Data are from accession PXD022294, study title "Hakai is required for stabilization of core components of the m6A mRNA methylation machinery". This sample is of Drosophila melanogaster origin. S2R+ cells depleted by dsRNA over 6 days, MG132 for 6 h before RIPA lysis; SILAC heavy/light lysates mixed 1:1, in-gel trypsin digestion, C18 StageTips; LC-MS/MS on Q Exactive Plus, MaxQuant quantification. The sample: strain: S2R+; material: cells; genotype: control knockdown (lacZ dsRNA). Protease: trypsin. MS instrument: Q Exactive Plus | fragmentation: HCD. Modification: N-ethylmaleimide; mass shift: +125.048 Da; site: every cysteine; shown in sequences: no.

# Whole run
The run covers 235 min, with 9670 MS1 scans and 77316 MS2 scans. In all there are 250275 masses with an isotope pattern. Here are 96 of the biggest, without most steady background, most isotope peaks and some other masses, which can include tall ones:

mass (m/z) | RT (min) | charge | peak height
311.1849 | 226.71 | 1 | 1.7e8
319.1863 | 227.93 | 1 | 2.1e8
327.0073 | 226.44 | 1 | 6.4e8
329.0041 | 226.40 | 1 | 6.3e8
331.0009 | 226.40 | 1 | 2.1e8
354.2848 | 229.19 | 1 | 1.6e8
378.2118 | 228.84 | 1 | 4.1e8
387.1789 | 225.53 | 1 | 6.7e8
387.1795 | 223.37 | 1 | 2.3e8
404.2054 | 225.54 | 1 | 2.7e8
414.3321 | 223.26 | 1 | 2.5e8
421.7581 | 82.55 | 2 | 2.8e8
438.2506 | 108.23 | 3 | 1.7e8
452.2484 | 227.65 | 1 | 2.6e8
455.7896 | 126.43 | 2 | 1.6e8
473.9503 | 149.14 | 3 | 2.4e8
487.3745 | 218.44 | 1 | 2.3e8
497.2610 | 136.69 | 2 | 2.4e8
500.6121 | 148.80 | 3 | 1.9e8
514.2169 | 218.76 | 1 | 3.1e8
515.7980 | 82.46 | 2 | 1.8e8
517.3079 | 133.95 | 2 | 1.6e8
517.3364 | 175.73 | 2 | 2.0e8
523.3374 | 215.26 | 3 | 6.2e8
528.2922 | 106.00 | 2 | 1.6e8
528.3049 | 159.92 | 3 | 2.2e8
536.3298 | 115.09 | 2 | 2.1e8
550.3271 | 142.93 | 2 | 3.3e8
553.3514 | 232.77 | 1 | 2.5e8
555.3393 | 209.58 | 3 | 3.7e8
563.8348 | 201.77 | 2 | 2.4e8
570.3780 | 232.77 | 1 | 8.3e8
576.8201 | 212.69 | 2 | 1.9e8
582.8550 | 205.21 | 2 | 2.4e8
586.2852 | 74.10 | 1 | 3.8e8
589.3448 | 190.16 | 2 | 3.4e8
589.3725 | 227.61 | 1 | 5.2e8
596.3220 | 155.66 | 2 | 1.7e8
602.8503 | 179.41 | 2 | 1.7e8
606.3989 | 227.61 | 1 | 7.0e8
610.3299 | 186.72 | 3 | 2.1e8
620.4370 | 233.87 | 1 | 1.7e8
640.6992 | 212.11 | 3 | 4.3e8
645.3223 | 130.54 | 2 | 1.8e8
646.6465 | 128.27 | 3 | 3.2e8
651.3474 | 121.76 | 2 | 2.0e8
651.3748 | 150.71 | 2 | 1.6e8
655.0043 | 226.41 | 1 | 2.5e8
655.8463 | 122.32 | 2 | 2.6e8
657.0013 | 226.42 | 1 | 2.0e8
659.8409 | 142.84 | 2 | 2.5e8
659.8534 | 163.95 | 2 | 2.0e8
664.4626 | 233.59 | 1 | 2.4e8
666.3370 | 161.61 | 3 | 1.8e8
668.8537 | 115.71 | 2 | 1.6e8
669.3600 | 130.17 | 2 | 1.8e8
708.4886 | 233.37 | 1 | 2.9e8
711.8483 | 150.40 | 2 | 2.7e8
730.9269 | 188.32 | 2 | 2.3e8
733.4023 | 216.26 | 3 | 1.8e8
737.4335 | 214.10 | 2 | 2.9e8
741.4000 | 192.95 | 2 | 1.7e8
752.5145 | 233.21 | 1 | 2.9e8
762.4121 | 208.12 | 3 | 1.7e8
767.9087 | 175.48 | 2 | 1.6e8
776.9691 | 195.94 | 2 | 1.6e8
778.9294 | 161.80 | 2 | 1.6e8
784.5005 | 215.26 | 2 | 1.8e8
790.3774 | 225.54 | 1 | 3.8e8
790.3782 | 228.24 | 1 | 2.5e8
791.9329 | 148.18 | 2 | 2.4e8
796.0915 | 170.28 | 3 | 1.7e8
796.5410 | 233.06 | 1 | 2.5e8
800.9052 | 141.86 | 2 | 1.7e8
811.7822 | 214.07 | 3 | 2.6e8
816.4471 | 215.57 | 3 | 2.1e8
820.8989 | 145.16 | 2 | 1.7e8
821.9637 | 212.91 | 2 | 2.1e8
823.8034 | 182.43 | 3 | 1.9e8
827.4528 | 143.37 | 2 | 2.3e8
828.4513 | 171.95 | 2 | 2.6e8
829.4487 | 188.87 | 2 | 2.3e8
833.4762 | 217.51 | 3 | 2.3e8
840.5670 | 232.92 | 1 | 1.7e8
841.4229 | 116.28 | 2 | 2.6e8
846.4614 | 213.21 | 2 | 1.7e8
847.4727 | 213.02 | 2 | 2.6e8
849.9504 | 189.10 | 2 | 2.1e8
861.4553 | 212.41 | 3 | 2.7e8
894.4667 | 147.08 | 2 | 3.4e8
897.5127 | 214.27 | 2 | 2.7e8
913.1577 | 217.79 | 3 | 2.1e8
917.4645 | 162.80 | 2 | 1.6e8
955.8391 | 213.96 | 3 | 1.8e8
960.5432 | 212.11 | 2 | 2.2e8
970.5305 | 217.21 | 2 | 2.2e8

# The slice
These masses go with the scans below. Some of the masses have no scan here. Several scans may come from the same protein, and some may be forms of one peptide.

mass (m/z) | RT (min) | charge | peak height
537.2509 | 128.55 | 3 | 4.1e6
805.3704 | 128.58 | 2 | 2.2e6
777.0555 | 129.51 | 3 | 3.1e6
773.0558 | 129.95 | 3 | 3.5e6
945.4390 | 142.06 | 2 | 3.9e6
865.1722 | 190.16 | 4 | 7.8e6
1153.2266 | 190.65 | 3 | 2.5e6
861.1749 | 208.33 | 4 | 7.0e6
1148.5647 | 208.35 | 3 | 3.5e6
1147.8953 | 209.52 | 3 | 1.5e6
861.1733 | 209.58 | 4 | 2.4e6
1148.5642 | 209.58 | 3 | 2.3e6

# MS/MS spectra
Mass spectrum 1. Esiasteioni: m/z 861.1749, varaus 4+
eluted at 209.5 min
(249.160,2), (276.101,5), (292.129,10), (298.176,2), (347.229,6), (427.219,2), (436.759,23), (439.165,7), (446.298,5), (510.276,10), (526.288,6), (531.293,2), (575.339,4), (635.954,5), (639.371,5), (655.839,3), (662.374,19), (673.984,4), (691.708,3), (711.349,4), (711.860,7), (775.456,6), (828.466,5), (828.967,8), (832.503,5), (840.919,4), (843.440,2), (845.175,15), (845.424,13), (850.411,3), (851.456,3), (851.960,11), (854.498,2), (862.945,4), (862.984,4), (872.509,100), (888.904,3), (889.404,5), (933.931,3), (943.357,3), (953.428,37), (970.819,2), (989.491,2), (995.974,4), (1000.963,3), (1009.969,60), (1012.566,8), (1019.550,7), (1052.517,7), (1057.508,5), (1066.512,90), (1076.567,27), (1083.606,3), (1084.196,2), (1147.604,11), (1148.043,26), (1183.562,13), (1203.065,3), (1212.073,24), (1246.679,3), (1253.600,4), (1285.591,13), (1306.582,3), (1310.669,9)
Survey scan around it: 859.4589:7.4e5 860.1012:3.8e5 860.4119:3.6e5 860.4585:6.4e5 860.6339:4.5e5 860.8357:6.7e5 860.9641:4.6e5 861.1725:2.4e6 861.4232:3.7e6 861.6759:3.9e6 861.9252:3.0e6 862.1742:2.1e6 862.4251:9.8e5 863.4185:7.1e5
Annotated peaks:
347.229 → y3 +LSK
446.298 → y4 +V
575.339 → y5 +E
662.374 → y6 +S
775.456 → y7 +I
872.509 → y8 +P
436.759 → y8²⁺
1019.550 → y9 +M[Oxidation]
510.276 → y9²⁺
1076.567 → y10 +G
1147.604 → y11 +A
1310.669 → y12 +Y
655.839 → y12²⁺
531.293 → b5
850.411 → b8 +MTS
1306.582 → b11 +ICD
888.904 → b15²⁺
953.428 → b16²⁺ +E
635.954 → b16³⁺
1009.969 → b17²⁺ +L
1066.512 → b18²⁺ +I
711.349 → b18³⁺
1148.043 → b19²⁺ +Y
1183.562 → b20²⁺ +A
1212.073 → b21²⁺ +G
1285.591 → b22²⁺ +M[Oxidation]
854.498 → y8-H2O
1012.566 → y10-CH4SO
1083.606 → y11-CH4SO
1000.963 → b17-H2O²⁺
1057.508 → b18-H2O²⁺
1203.065 → b21-H2O²⁺
845.175 → precursor-CH4SO⁴⁺
276.101 → int(AGM[Oxidation])
292.129 → int(YAG)
298.176 → int(PIS)
427.219 → int(PISE)
439.165 → int(YAGM[Oxidation])
526.288 → int(PISEV)
639.371 → int(PISEVL)
845.424 → precursor-CH4SO⁴⁺ M+1
889.404 → b15²⁺ M+1
Candidates, best first:
1) KPASFMTSICDERGQELIYAGM[Oxidation]PISEVLSK (prob. 99%)
Protein: ATP-citrate synthase (Acly, Q7KN85)

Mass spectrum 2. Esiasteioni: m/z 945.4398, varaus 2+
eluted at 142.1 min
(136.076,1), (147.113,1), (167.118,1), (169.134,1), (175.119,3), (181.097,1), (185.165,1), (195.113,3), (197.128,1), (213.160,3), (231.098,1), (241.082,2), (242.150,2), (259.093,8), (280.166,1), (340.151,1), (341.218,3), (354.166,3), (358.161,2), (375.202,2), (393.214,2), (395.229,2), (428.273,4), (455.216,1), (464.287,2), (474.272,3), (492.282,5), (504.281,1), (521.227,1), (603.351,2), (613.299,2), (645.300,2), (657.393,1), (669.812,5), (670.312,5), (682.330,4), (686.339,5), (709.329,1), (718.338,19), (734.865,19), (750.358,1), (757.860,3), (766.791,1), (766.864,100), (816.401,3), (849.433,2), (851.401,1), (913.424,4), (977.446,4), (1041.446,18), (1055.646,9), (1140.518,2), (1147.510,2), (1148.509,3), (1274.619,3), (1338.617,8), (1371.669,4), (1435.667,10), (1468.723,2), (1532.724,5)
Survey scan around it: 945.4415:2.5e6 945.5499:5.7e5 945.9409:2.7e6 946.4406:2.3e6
Annotated peaks:
175.119 → y1 +R
682.330 → y5
1041.446 → y8 +PM[Oxidation]D
521.227 → y8²⁺
1140.518 → y9 +V
1338.617 → y11 +PT
669.812 → y11²⁺
1435.667 → y12 +P
718.338 → y12²⁺
1532.724 → y13 +P
766.864 → y13²⁺
816.401 → y14²⁺ +V
259.093 → b2 +EE
358.161 → b3 +V
455.216 → b4 +P
849.433 → b8
977.446 → y8-CH4SO
1274.619 → y11-CH4SO
1371.669 → y12-CH4SO
686.339 → y12-CH4SO²⁺
709.329 → y12-H2O²⁺
1468.723 → y13-CH4SO
734.865 → y13-CH4SO²⁺
757.860 → y13-H2O²⁺
241.082 → b2-H2O
340.151 → b3-H2O
231.098 → a2
167.118 → int(PP-CO)
169.134 → int(VP-CO)
195.113 → int(PP)
197.128 → int(VP)
393.214 → int(PPPT)
395.229 → int(PPTV)
492.282 → int(PPPTV)
136.076 → Imm-Y
670.312 → y11²⁺ M+1
Candidates, best first:
1) EEVPPPTVPM[Oxidation]DYSWAR (prob. 99%)
Protein: ATP-citrate synthase (Acly, Q7KN85)

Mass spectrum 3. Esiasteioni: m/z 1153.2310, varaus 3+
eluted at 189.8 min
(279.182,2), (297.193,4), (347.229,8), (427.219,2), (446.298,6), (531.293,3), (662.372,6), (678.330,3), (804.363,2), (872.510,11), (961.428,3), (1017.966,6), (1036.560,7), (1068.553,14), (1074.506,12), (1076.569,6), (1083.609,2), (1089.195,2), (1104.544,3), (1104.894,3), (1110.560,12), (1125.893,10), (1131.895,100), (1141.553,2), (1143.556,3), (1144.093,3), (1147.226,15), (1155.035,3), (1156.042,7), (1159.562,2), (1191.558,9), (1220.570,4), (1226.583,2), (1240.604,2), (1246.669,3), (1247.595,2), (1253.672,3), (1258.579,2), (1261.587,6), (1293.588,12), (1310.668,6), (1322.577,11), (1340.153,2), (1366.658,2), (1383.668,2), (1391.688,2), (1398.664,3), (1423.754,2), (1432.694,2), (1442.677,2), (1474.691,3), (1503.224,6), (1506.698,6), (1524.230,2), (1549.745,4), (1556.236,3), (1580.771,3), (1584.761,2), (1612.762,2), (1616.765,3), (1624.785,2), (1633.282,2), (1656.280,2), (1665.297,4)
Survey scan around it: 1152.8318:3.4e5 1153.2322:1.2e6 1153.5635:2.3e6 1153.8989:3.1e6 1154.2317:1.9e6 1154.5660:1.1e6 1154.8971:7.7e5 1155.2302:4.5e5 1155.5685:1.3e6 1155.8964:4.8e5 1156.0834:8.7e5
Compared with scan 1, the neutral mass is about 16.00 Da heavier. Recurring here: that scan's b5, y3, y4, y6, y8, y10 and y12. Shifted by that mass, divided by the ion's charge: that scan's b11 to 1322.577, b16²⁺ to 961.428, b17²⁺ to 1017.966, b18²⁺ to 1074.506, b19²⁺ to 1156.042.
Annotated peaks:
347.229 → y3 +LSK
446.298 → y4 +V
662.372 → y6 +SE
872.510 → y8 +PI
1076.569 → y10 +GM[Oxidation]
1310.668 → y12 +YA
1423.754 → y13 +I
1068.553 → y19²⁺
1340.153 → y23²⁺
1616.765 → y28²⁺
1665.297 → y29²⁺ +P
297.193 → b3 +KPA
531.293 → b5 +SF
678.330 → b6 +M[Oxidation]
1322.577 → b11
804.363 → b13²⁺ +ER
961.428 → b16²⁺ +GQE
1017.966 → b17²⁺ +L
1074.506 → b18²⁺ +I
1156.042 → b19²⁺ +Y
1191.558 → b20²⁺ +A
1293.588 → b22²⁺ +GM[Oxidation]
1398.664 → b24²⁺ +PI
1506.698 → b26²⁺ +SE
1556.236 → b27²⁺ +V
1612.762 → b28²⁺ +L
1656.280 → b29²⁺ +S
1083.609 → y11-CH4SO
1246.669 → y12-CH4SO
1036.560 → y19-CH4SO²⁺
1584.761 → y28-CH4SO²⁺
1633.282 → y29-CH4SO²⁺
279.182 → b3-H2O
1143.556 → b10-CH4SO
1258.579 → b11-CH4SO
1131.895 → precursor-CH4SO³⁺
1147.226 → precursor-H2O³⁺
427.219 → int(PISE)
Candidates, best first:
1) KPASFM[Oxidation]TSICDERGQELIYAGM[Oxidation]PISEVLSK (prob. 99%)
Protein: ATP-citrate synthase (Acly, Q7KN85)

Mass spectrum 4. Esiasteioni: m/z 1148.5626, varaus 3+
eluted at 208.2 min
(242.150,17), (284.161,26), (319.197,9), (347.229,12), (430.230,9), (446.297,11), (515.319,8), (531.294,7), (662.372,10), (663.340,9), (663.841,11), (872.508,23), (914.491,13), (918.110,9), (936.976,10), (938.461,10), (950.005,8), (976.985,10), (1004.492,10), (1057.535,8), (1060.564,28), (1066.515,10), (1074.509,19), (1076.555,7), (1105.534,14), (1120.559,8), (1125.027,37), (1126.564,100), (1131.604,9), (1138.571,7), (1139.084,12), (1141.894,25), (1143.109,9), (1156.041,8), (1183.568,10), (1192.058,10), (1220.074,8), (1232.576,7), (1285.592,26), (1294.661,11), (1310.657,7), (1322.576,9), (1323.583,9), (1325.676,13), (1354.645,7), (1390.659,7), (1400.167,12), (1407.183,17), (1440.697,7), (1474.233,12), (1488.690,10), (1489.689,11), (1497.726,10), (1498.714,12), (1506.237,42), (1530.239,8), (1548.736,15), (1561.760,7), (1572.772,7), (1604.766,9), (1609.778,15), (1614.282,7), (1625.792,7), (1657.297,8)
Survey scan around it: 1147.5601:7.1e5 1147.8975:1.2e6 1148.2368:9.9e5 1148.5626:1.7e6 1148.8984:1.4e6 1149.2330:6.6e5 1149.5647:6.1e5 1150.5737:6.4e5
Annotated peaks:
347.229 → y3 +LSK
446.297 → y4 +V
662.372 → y6 +SE
872.508 → y8 +PI
1060.564 → y10 +GM
1131.604 → y11 +A
1294.661 → y12 +Y
1657.297 → y29²⁺
531.294 → b5
1322.576 → b11
1074.509 → b18²⁺
1156.041 → b19²⁺ +Y
1220.074 → b21²⁺ +AG
1285.592 → b22²⁺ +M
1390.659 → b24²⁺ +PI
1604.766 → b28²⁺
1489.689 → b26-H2O²⁺
1126.564 → precursor-CH4SO³⁺
1141.894 → precursor-H2O³⁺
1323.583 → b11 M+1
Candidates, best first:
1) KPASFM[Oxidation]TSICDERGQELIYAGMPISEVLSK isolated at M+2 (prob. 90%)
Protein: ATP-citrate synthase (Acly, Q7KN85)

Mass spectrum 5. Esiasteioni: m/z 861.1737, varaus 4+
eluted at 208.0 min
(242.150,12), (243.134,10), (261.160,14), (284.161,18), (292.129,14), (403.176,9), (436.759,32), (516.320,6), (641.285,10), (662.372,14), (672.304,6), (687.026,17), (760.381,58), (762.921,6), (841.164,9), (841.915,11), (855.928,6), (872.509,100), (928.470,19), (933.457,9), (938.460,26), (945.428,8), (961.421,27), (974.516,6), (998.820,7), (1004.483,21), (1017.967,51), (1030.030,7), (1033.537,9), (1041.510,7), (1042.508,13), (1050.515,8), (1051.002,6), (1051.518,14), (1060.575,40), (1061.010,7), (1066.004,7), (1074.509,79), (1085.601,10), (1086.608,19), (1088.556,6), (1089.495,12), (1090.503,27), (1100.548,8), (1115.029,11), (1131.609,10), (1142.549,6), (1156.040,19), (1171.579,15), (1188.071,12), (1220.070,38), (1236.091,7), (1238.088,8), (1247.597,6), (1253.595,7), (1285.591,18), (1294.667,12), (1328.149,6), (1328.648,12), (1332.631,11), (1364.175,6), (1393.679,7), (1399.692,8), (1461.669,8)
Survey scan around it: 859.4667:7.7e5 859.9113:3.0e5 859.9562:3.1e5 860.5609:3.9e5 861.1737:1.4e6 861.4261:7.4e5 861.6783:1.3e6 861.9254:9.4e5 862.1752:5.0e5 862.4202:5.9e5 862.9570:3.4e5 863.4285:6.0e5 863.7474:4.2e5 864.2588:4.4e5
Same precursor as scan 1. A modification may sit on another residue here, which would move the fragments between the two sites. Recurring here: scan 1's b22²⁺, y6, y8 and y8²⁺.
Annotated peaks:
662.372 → y6
872.509 → y8 +PI
436.759 → y8²⁺
1060.575 → y10 +GM
1131.609 → y11 +A
1294.667 → y12 +Y
961.421 → b16²⁺
641.285 → b16³⁺
1017.967 → b17²⁺ +L
1074.509 → b18²⁺ +I
1156.040 → b19²⁺ +Y
1220.070 → b21²⁺ +AG
1285.591 → b22²⁺ +M
1066.004 → b18-NH3²⁺
243.134 → int(EL)
292.129 → int(YAG)
Candidates, best first:
1) KPASFM[Oxidation]TSICDERGQELIYAGMPISEVLSK (prob. 90%)
Protein: ATP-citrate synthase (Acly, Q7KN85)

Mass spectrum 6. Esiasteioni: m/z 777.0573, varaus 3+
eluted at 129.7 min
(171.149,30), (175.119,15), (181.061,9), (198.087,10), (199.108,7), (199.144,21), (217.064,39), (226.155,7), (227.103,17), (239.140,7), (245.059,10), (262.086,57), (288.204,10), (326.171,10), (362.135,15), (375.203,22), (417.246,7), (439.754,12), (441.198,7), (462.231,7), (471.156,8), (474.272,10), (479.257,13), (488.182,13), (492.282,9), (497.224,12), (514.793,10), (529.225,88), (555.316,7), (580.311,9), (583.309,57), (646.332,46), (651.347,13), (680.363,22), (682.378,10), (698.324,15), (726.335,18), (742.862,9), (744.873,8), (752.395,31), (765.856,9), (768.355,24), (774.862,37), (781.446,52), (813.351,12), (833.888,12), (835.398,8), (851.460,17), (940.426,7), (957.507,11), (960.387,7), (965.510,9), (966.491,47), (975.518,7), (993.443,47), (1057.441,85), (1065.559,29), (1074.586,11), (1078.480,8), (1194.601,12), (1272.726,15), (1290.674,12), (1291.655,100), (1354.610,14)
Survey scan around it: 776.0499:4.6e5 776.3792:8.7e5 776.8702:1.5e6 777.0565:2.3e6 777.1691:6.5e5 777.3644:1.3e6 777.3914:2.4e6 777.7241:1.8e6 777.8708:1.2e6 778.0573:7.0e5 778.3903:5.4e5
Annotated peaks:
175.119 → y1 +R
698.324 → y5
813.351 → y6 +D
960.387 → y7 +M[Oxidation]
1057.441 → y8 +P
529.225 → y8²⁺
1354.610 → y11 +PTV
726.335 → y12²⁺ +P
774.862 → y13²⁺ +P
199.144 → b2 +VV
682.378 → b6
781.446 → b7 +V
439.754 → b8²⁺ +P
1272.726 → b12
993.443 → y8-CH4SO
497.224 → y8-CH4SO²⁺
742.862 → y13-CH4SO²⁺
765.856 → y13-H2O²⁺
171.149 → a2
326.171 → int(EVP)
492.282 → int(PPPTV)
583.309 → int(PKEEV)
680.363 → int(PKEEVP)
Candidates, best first:
1) VVPKEEVPPPTVPM[Oxidation]DYSW[Oxidation]AR (prob. 70%)
2) another sequence or form (prob. 30%)
Protein: ATP-citrate synthase (Acly, Q7KN85), if the peptide is right

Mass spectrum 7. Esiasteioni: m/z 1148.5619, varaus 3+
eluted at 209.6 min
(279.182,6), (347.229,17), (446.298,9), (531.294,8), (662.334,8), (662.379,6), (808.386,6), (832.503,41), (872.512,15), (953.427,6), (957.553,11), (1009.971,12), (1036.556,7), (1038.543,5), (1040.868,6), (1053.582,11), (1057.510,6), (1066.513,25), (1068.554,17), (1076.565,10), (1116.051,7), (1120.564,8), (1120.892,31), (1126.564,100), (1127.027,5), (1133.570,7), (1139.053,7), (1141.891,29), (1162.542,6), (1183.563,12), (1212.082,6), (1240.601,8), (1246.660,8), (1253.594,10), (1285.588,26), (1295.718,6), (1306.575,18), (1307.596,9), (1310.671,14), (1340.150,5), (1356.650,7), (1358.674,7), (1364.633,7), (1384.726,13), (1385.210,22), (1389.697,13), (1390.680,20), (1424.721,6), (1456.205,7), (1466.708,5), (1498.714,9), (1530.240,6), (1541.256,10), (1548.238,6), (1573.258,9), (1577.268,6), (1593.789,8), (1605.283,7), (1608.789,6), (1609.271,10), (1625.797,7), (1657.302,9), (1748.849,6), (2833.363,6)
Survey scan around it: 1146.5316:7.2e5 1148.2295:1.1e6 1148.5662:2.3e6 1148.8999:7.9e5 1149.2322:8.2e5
Annotated peaks:
347.229 → y3 +LSK
446.298 → y4 +V
662.379 → y6 +SE
872.512 → y8 +PI
1076.565 → y10 +GM[Oxidation]
1310.671 → y12 +YA
1068.554 → y19²⁺
1340.150 → y23²⁺
1456.205 → y25²⁺ +MT
1573.258 → y27²⁺ +SF
1608.789 → y28²⁺ +A
1657.302 → y29²⁺ +P
531.294 → b5
662.334 → b6 +M
1306.575 → b11
953.427 → b16²⁺
1009.971 → b17²⁺ +L
1066.513 → b18²⁺ +I
1183.563 → b20²⁺ +YA
1212.082 → b21²⁺ +G
1285.588 → b22²⁺ +M[Oxidation]
1390.680 → b24²⁺ +PI
1498.714 → b26²⁺ +SE
1548.238 → b27²⁺ +V
1036.556 → y19-CH4SO²⁺
1541.256 → y27-CH4SO²⁺
279.182 → b3-H2O
1057.510 → b18-H2O²⁺
1139.053 → b19-H2O²⁺
1126.564 → precursor-CH4SO³⁺
1141.891 → precursor-H2O³⁺
Candidates, best first:
1) KPASFMTSICDERGQELIYAGM[Oxidation]PISEVLSK isolated at M+2 (prob. 99%)
Protein: ATP-citrate synthase (Acly, Q7KN85)

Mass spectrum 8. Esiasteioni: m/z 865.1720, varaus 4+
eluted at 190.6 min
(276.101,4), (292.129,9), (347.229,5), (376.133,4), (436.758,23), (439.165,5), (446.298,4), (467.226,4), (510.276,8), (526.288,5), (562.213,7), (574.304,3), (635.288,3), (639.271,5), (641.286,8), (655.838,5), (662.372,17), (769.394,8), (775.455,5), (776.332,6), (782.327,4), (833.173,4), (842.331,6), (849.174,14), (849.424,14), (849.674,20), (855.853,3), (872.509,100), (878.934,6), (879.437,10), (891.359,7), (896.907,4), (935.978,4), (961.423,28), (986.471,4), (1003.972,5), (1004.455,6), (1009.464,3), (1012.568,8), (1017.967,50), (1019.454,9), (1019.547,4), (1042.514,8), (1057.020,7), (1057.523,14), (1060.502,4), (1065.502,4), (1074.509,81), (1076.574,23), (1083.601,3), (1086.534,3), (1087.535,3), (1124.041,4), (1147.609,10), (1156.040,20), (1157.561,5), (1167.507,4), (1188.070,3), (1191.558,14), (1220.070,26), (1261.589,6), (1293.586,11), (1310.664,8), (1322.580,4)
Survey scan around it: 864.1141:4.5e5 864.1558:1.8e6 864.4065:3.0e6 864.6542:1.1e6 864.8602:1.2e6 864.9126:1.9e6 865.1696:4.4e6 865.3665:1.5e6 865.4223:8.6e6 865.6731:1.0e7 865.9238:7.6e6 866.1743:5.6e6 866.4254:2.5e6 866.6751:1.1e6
The same neutral mass as scan 3, in a different charge state. Recurring here: scan 3's b20²⁺, b22²⁺, y3, y4, y6, y8, y10 and y12.
Annotated peaks:
347.229 → y3 +LSK
446.298 → y4 +V
662.372 → y6 +SE
775.455 → y7 +I
872.509 → y8 +P
436.758 → y8²⁺
1019.547 → y9 +M[Oxidation]
510.276 → y9²⁺
1076.574 → y10 +G
1147.609 → y11 +A
574.304 → y11²⁺
1310.664 → y12 +Y
655.838 → y12²⁺
1322.580 → b11
896.907 → b15²⁺
961.423 → b16²⁺ +E
641.286 → b16³⁺
1017.967 → b17²⁺ +L
1074.509 → b18²⁺ +I
1156.040 → b19²⁺ +Y
1191.558 → b20²⁺ +A
1220.070 → b21²⁺ +G
1293.586 → b22²⁺ +M[Oxidation]
1012.568 → y10-CH4SO
1083.601 → y11-CH4SO
1065.502 → b18-H2O²⁺
849.174 → precursor-CH4SO⁴⁺
276.101 → int(AGM[Oxidation])
292.129 → int(YAG)
439.165 → int(YAGM[Oxidation])
526.288 → int(PISEV)
849.424 → precursor-CH4SO⁴⁺ M+1
849.674 → precursor-CH4SO⁴⁺ M+2
Candidates, best first:
1) KPASFM[Oxidation]TSICDERGQELIYAGM[Oxidation]PISEVLSK (prob. 90%)
Protein: ATP-citrate synthase (Acly, Q7KN85)

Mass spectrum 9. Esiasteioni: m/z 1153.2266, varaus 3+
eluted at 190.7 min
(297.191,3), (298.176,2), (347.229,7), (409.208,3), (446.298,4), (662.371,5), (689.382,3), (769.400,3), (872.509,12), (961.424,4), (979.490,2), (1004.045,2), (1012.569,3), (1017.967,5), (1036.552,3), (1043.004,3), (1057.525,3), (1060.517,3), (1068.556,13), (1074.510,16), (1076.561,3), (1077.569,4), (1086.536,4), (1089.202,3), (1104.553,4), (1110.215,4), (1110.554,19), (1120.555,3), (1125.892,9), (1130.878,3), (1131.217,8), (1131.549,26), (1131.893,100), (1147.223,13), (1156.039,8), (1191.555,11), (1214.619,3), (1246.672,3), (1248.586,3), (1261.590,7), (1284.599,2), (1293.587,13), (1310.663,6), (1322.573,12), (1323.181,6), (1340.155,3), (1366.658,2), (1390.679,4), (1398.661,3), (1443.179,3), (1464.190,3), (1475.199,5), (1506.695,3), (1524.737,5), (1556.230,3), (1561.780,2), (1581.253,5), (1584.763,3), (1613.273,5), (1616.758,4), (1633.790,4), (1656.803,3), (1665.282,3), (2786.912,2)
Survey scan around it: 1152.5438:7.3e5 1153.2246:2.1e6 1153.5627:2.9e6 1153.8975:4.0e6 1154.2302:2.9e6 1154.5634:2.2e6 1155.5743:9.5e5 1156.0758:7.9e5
Same neutral mass as scan 8, in a different charge state and at about the same time. Shared peaks include scan 8's b20²⁺, b22²⁺, y3, y4, y6, y8, y10 and y12.
Annotated peaks:
347.229 → y3 +LSK
446.298 → y4 +V
662.371 → y6 +SE
872.509 → y8 +PI
1076.561 → y10 +GM[Oxidation]
1310.663 → y12 +YA
1068.556 → y19²⁺
1340.155 → y23²⁺
1390.679 → y24²⁺ +T
1464.190 → y25²⁺ +M[Oxidation]
1581.253 → y27²⁺ +SF
1616.758 → y28²⁺ +A
1665.282 → y29²⁺ +P
297.191 → b3 +KPA
979.490 → b9
1322.573 → b11 +CD
961.424 → b16²⁺
1017.967 → b17²⁺ +L
1074.510 → b18²⁺ +I
1156.039 → b19²⁺ +Y
1191.555 → b20²⁺ +A
1293.587 → b22²⁺ +GM[Oxidation]
1398.661 → b24²⁺ +PI
1506.695 → b26²⁺ +SE
1556.230 → b27²⁺ +V
1012.569 → y10-CH4SO
1246.672 → y12-CH4SO
1036.552 → y19-CH4SO²⁺
1584.763 → y28-CH4SO²⁺
1131.893 → precursor-CH4SO³⁺
1147.223 → precursor-H2O³⁺
298.176 → int(PIS)
1077.569 → y10 M+1
Candidates, best first:
1) KPASFM[Oxidation]TSICDERGQELIYAGM[Oxidation]PISEVLSK (prob. 99%)
Protein: ATP-citrate synthase (Acly, Q7KN85)

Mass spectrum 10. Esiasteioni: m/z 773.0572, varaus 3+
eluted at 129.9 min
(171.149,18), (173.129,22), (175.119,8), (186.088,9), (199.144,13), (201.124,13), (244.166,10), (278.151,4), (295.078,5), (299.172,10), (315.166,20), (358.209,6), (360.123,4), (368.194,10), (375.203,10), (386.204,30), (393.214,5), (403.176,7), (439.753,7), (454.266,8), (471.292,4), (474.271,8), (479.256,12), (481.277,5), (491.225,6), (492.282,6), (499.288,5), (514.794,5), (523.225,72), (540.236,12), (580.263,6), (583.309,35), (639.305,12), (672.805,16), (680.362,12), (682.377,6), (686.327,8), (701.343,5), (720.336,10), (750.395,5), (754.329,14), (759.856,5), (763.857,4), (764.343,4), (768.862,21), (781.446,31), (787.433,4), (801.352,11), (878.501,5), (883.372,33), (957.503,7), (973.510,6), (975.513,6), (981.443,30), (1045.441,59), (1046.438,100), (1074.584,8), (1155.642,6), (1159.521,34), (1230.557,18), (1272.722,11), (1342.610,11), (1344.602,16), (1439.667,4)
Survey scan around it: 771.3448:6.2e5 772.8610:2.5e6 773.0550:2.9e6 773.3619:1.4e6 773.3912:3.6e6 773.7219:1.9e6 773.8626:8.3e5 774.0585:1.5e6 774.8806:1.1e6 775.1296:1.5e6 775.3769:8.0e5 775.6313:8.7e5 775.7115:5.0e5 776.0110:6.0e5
Annotated peaks:
175.119 → y1 +R
686.327 → y5
801.352 → y6 +D
1045.441 → y8 +PM[Oxidation]
523.225 → y8²⁺
1342.610 → y11 +PTV
1439.667 → y12 +P
720.336 → y12²⁺
768.862 → y13²⁺ +P
199.144 → b2 +VV
682.377 → b6
781.446 → b7 +V
878.501 → b8 +P
439.753 → b8²⁺
1272.722 → b12
981.443 → y8-CH4SO
491.225 → y8-CH4SO²⁺
759.856 → y13-H2O²⁺
1155.642 → b11-H2O
750.395 → b14-NH3²⁺
171.149 → a2
360.123 → int(PM[Oxidation]D)
393.214 → int(PPPT)
454.266 → int(VPKE)
492.282 → int(PPPTV)
583.309 → int(PKEEV)
680.362 → int(PKEEVP)
Candidates, best first:
1) VVPKEEVPPPTVPM[Oxidation]DYSW[Trp->Kynurenin]AR (prob. 35%)
2) another sequence or form (prob. 65%)
Protein: ATP-citrate synthase (Acly, Q7KN85), if the peptide is right

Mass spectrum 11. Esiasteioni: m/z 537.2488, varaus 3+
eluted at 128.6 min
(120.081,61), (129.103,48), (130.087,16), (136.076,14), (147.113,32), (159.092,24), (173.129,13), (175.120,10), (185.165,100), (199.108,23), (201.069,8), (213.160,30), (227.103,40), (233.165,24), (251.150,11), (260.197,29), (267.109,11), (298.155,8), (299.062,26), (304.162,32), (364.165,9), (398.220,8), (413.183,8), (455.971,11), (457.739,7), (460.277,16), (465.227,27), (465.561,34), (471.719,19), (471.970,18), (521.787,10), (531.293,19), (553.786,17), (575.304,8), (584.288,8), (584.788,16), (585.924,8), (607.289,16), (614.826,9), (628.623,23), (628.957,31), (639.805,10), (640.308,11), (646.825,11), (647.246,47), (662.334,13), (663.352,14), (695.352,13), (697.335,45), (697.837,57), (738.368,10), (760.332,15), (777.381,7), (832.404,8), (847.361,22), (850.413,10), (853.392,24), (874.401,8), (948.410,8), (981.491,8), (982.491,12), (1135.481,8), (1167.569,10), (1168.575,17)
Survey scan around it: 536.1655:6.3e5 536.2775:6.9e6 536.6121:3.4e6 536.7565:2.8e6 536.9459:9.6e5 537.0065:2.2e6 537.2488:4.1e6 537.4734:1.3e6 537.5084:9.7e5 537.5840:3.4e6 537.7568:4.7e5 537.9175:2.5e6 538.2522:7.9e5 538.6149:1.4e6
Annotated peaks:
175.120 → y1 +R
304.162 → y2 +E
647.246 → y4 +CD
760.332 → y5 +I
847.361 → y6 +S
948.410 → y7 +T
531.293 → b5
662.334 → b6 +M
850.413 → b8 +TS
832.404 → b8-H2O
120.081 → Imm-F
Candidates, best first:
1) KPASFMTSICDER (prob. 99%)
Protein: ATP-citrate synthase (Acly, Q7KN85)
Likely interfering peptide: IVPEWKDYDAELK, charge 3, m/z 535.94; its peaks: y1 147.113, b2 213.160, y2 260.197, y4 460.277, y5 575.304, y6 738.368, y7 853.392, y8 981.491, y9 1167.569

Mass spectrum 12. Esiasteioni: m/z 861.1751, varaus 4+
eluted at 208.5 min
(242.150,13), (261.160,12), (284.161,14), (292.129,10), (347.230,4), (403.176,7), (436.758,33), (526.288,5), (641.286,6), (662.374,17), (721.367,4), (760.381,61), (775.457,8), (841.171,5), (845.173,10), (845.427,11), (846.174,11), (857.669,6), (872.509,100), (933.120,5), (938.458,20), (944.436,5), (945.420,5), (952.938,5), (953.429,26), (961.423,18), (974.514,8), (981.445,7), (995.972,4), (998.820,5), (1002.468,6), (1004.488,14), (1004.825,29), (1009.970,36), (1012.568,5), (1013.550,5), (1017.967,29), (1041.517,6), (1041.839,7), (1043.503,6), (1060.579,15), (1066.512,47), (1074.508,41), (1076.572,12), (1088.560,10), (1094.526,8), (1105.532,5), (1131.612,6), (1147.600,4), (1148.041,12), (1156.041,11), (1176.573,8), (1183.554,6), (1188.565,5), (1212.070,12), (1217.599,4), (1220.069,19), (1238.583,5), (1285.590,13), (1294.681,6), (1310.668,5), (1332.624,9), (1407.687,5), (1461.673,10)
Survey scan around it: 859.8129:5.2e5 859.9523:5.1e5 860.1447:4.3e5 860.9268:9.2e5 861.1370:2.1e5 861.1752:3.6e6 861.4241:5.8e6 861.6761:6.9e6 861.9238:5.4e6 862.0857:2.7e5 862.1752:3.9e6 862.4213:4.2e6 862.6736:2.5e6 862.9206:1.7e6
The same precursor as scan 1. Shared peaks include that scan's y3, y6, y7, y8, y8²⁺, y10, y11 and y12.
Annotated peaks:
347.230 → y3 +LSK
662.374 → y6 +SEV
775.457 → y7 +I
872.509 → y8 +P
436.758 → y8²⁺
1076.572 → y10 +GM[Oxidation]
1147.600 → y11 +A
1310.668 → y12 +Y
953.429 → b16²⁺
1009.970 → b17²⁺ +L
1066.512 → b18²⁺ +I
1148.041 → b19²⁺ +Y
1183.554 → b20²⁺ +A
1212.070 → b21²⁺ +G
1285.590 → b22²⁺ +M[Oxidation]
1012.568 → y10-CH4SO
845.173 → precursor-CH4SO⁴⁺
292.129 → int(YAG)
526.288 → int(PISEV)
845.427 → precursor-CH4SO⁴⁺ M+1
Candidates, best first:
1) KPASFMTSICDERGQELIYAGM[Oxidation]PISEVLSK (prob. 75%)
2) KPASFM[Oxidation]TSICDERGQELIYAGMPISEVLSK (prob. 15%)
Protein: ATP-citrate synthase (Acly, Q7KN85)

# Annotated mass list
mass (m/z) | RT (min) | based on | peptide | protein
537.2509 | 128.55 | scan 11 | KPASFMTSICDER | Acly
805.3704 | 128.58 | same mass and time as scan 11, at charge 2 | KPASFMTSICDER | Acly
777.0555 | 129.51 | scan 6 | VVPKEEVPPPTVPM[Oxidation]DYSW[Oxidation]AR (uncertain) | Acly, if the peptide is right
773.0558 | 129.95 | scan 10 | VVPKEEVPPPTVPM[Oxidation]DYSW[Trp->Kynurenin]AR (only a guess) | Acly, if the peptide is right
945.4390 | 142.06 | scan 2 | EEVPPPTVPM[Oxidation]DYSWAR | Acly
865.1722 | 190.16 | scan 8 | KPASFM[Oxidation]TSICDERGQELIYAGM[Oxidation]PISEVLSK | Acly
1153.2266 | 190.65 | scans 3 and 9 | KPASFM[Oxidation]TSICDERGQELIYAGM[Oxidation]PISEVLSK | Acly
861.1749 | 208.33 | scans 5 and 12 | KPASFM[Oxidation]TSICDERGQELIYAGMPISEVLSK | Acly
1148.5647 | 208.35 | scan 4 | KPASFM[Oxidation]TSICDERGQELIYAGMPISEVLSK isolated at M+2 | Acly
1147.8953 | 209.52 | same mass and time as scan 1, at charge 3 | KPASFMTSICDERGQELIYAGM[Oxidation]PISEVLSK | Acly
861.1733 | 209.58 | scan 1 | KPASFMTSICDERGQELIYAGM[Oxidation]PISEVLSK | Acly
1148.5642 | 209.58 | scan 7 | KPASFMTSICDERGQELIYAGM[Oxidation]PISEVLSK isolated at M+2 | Acly

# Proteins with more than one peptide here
- Scans 1, 2, 3, 4, 5, 7, 8, 9, 11 and 12: 3 peptides of ATP-citrate synthase (Acly, Q7KN85). These scans cover residues 826-841 and 848-877 of its 1112 residues. Scans 6 and 10 may belong here too.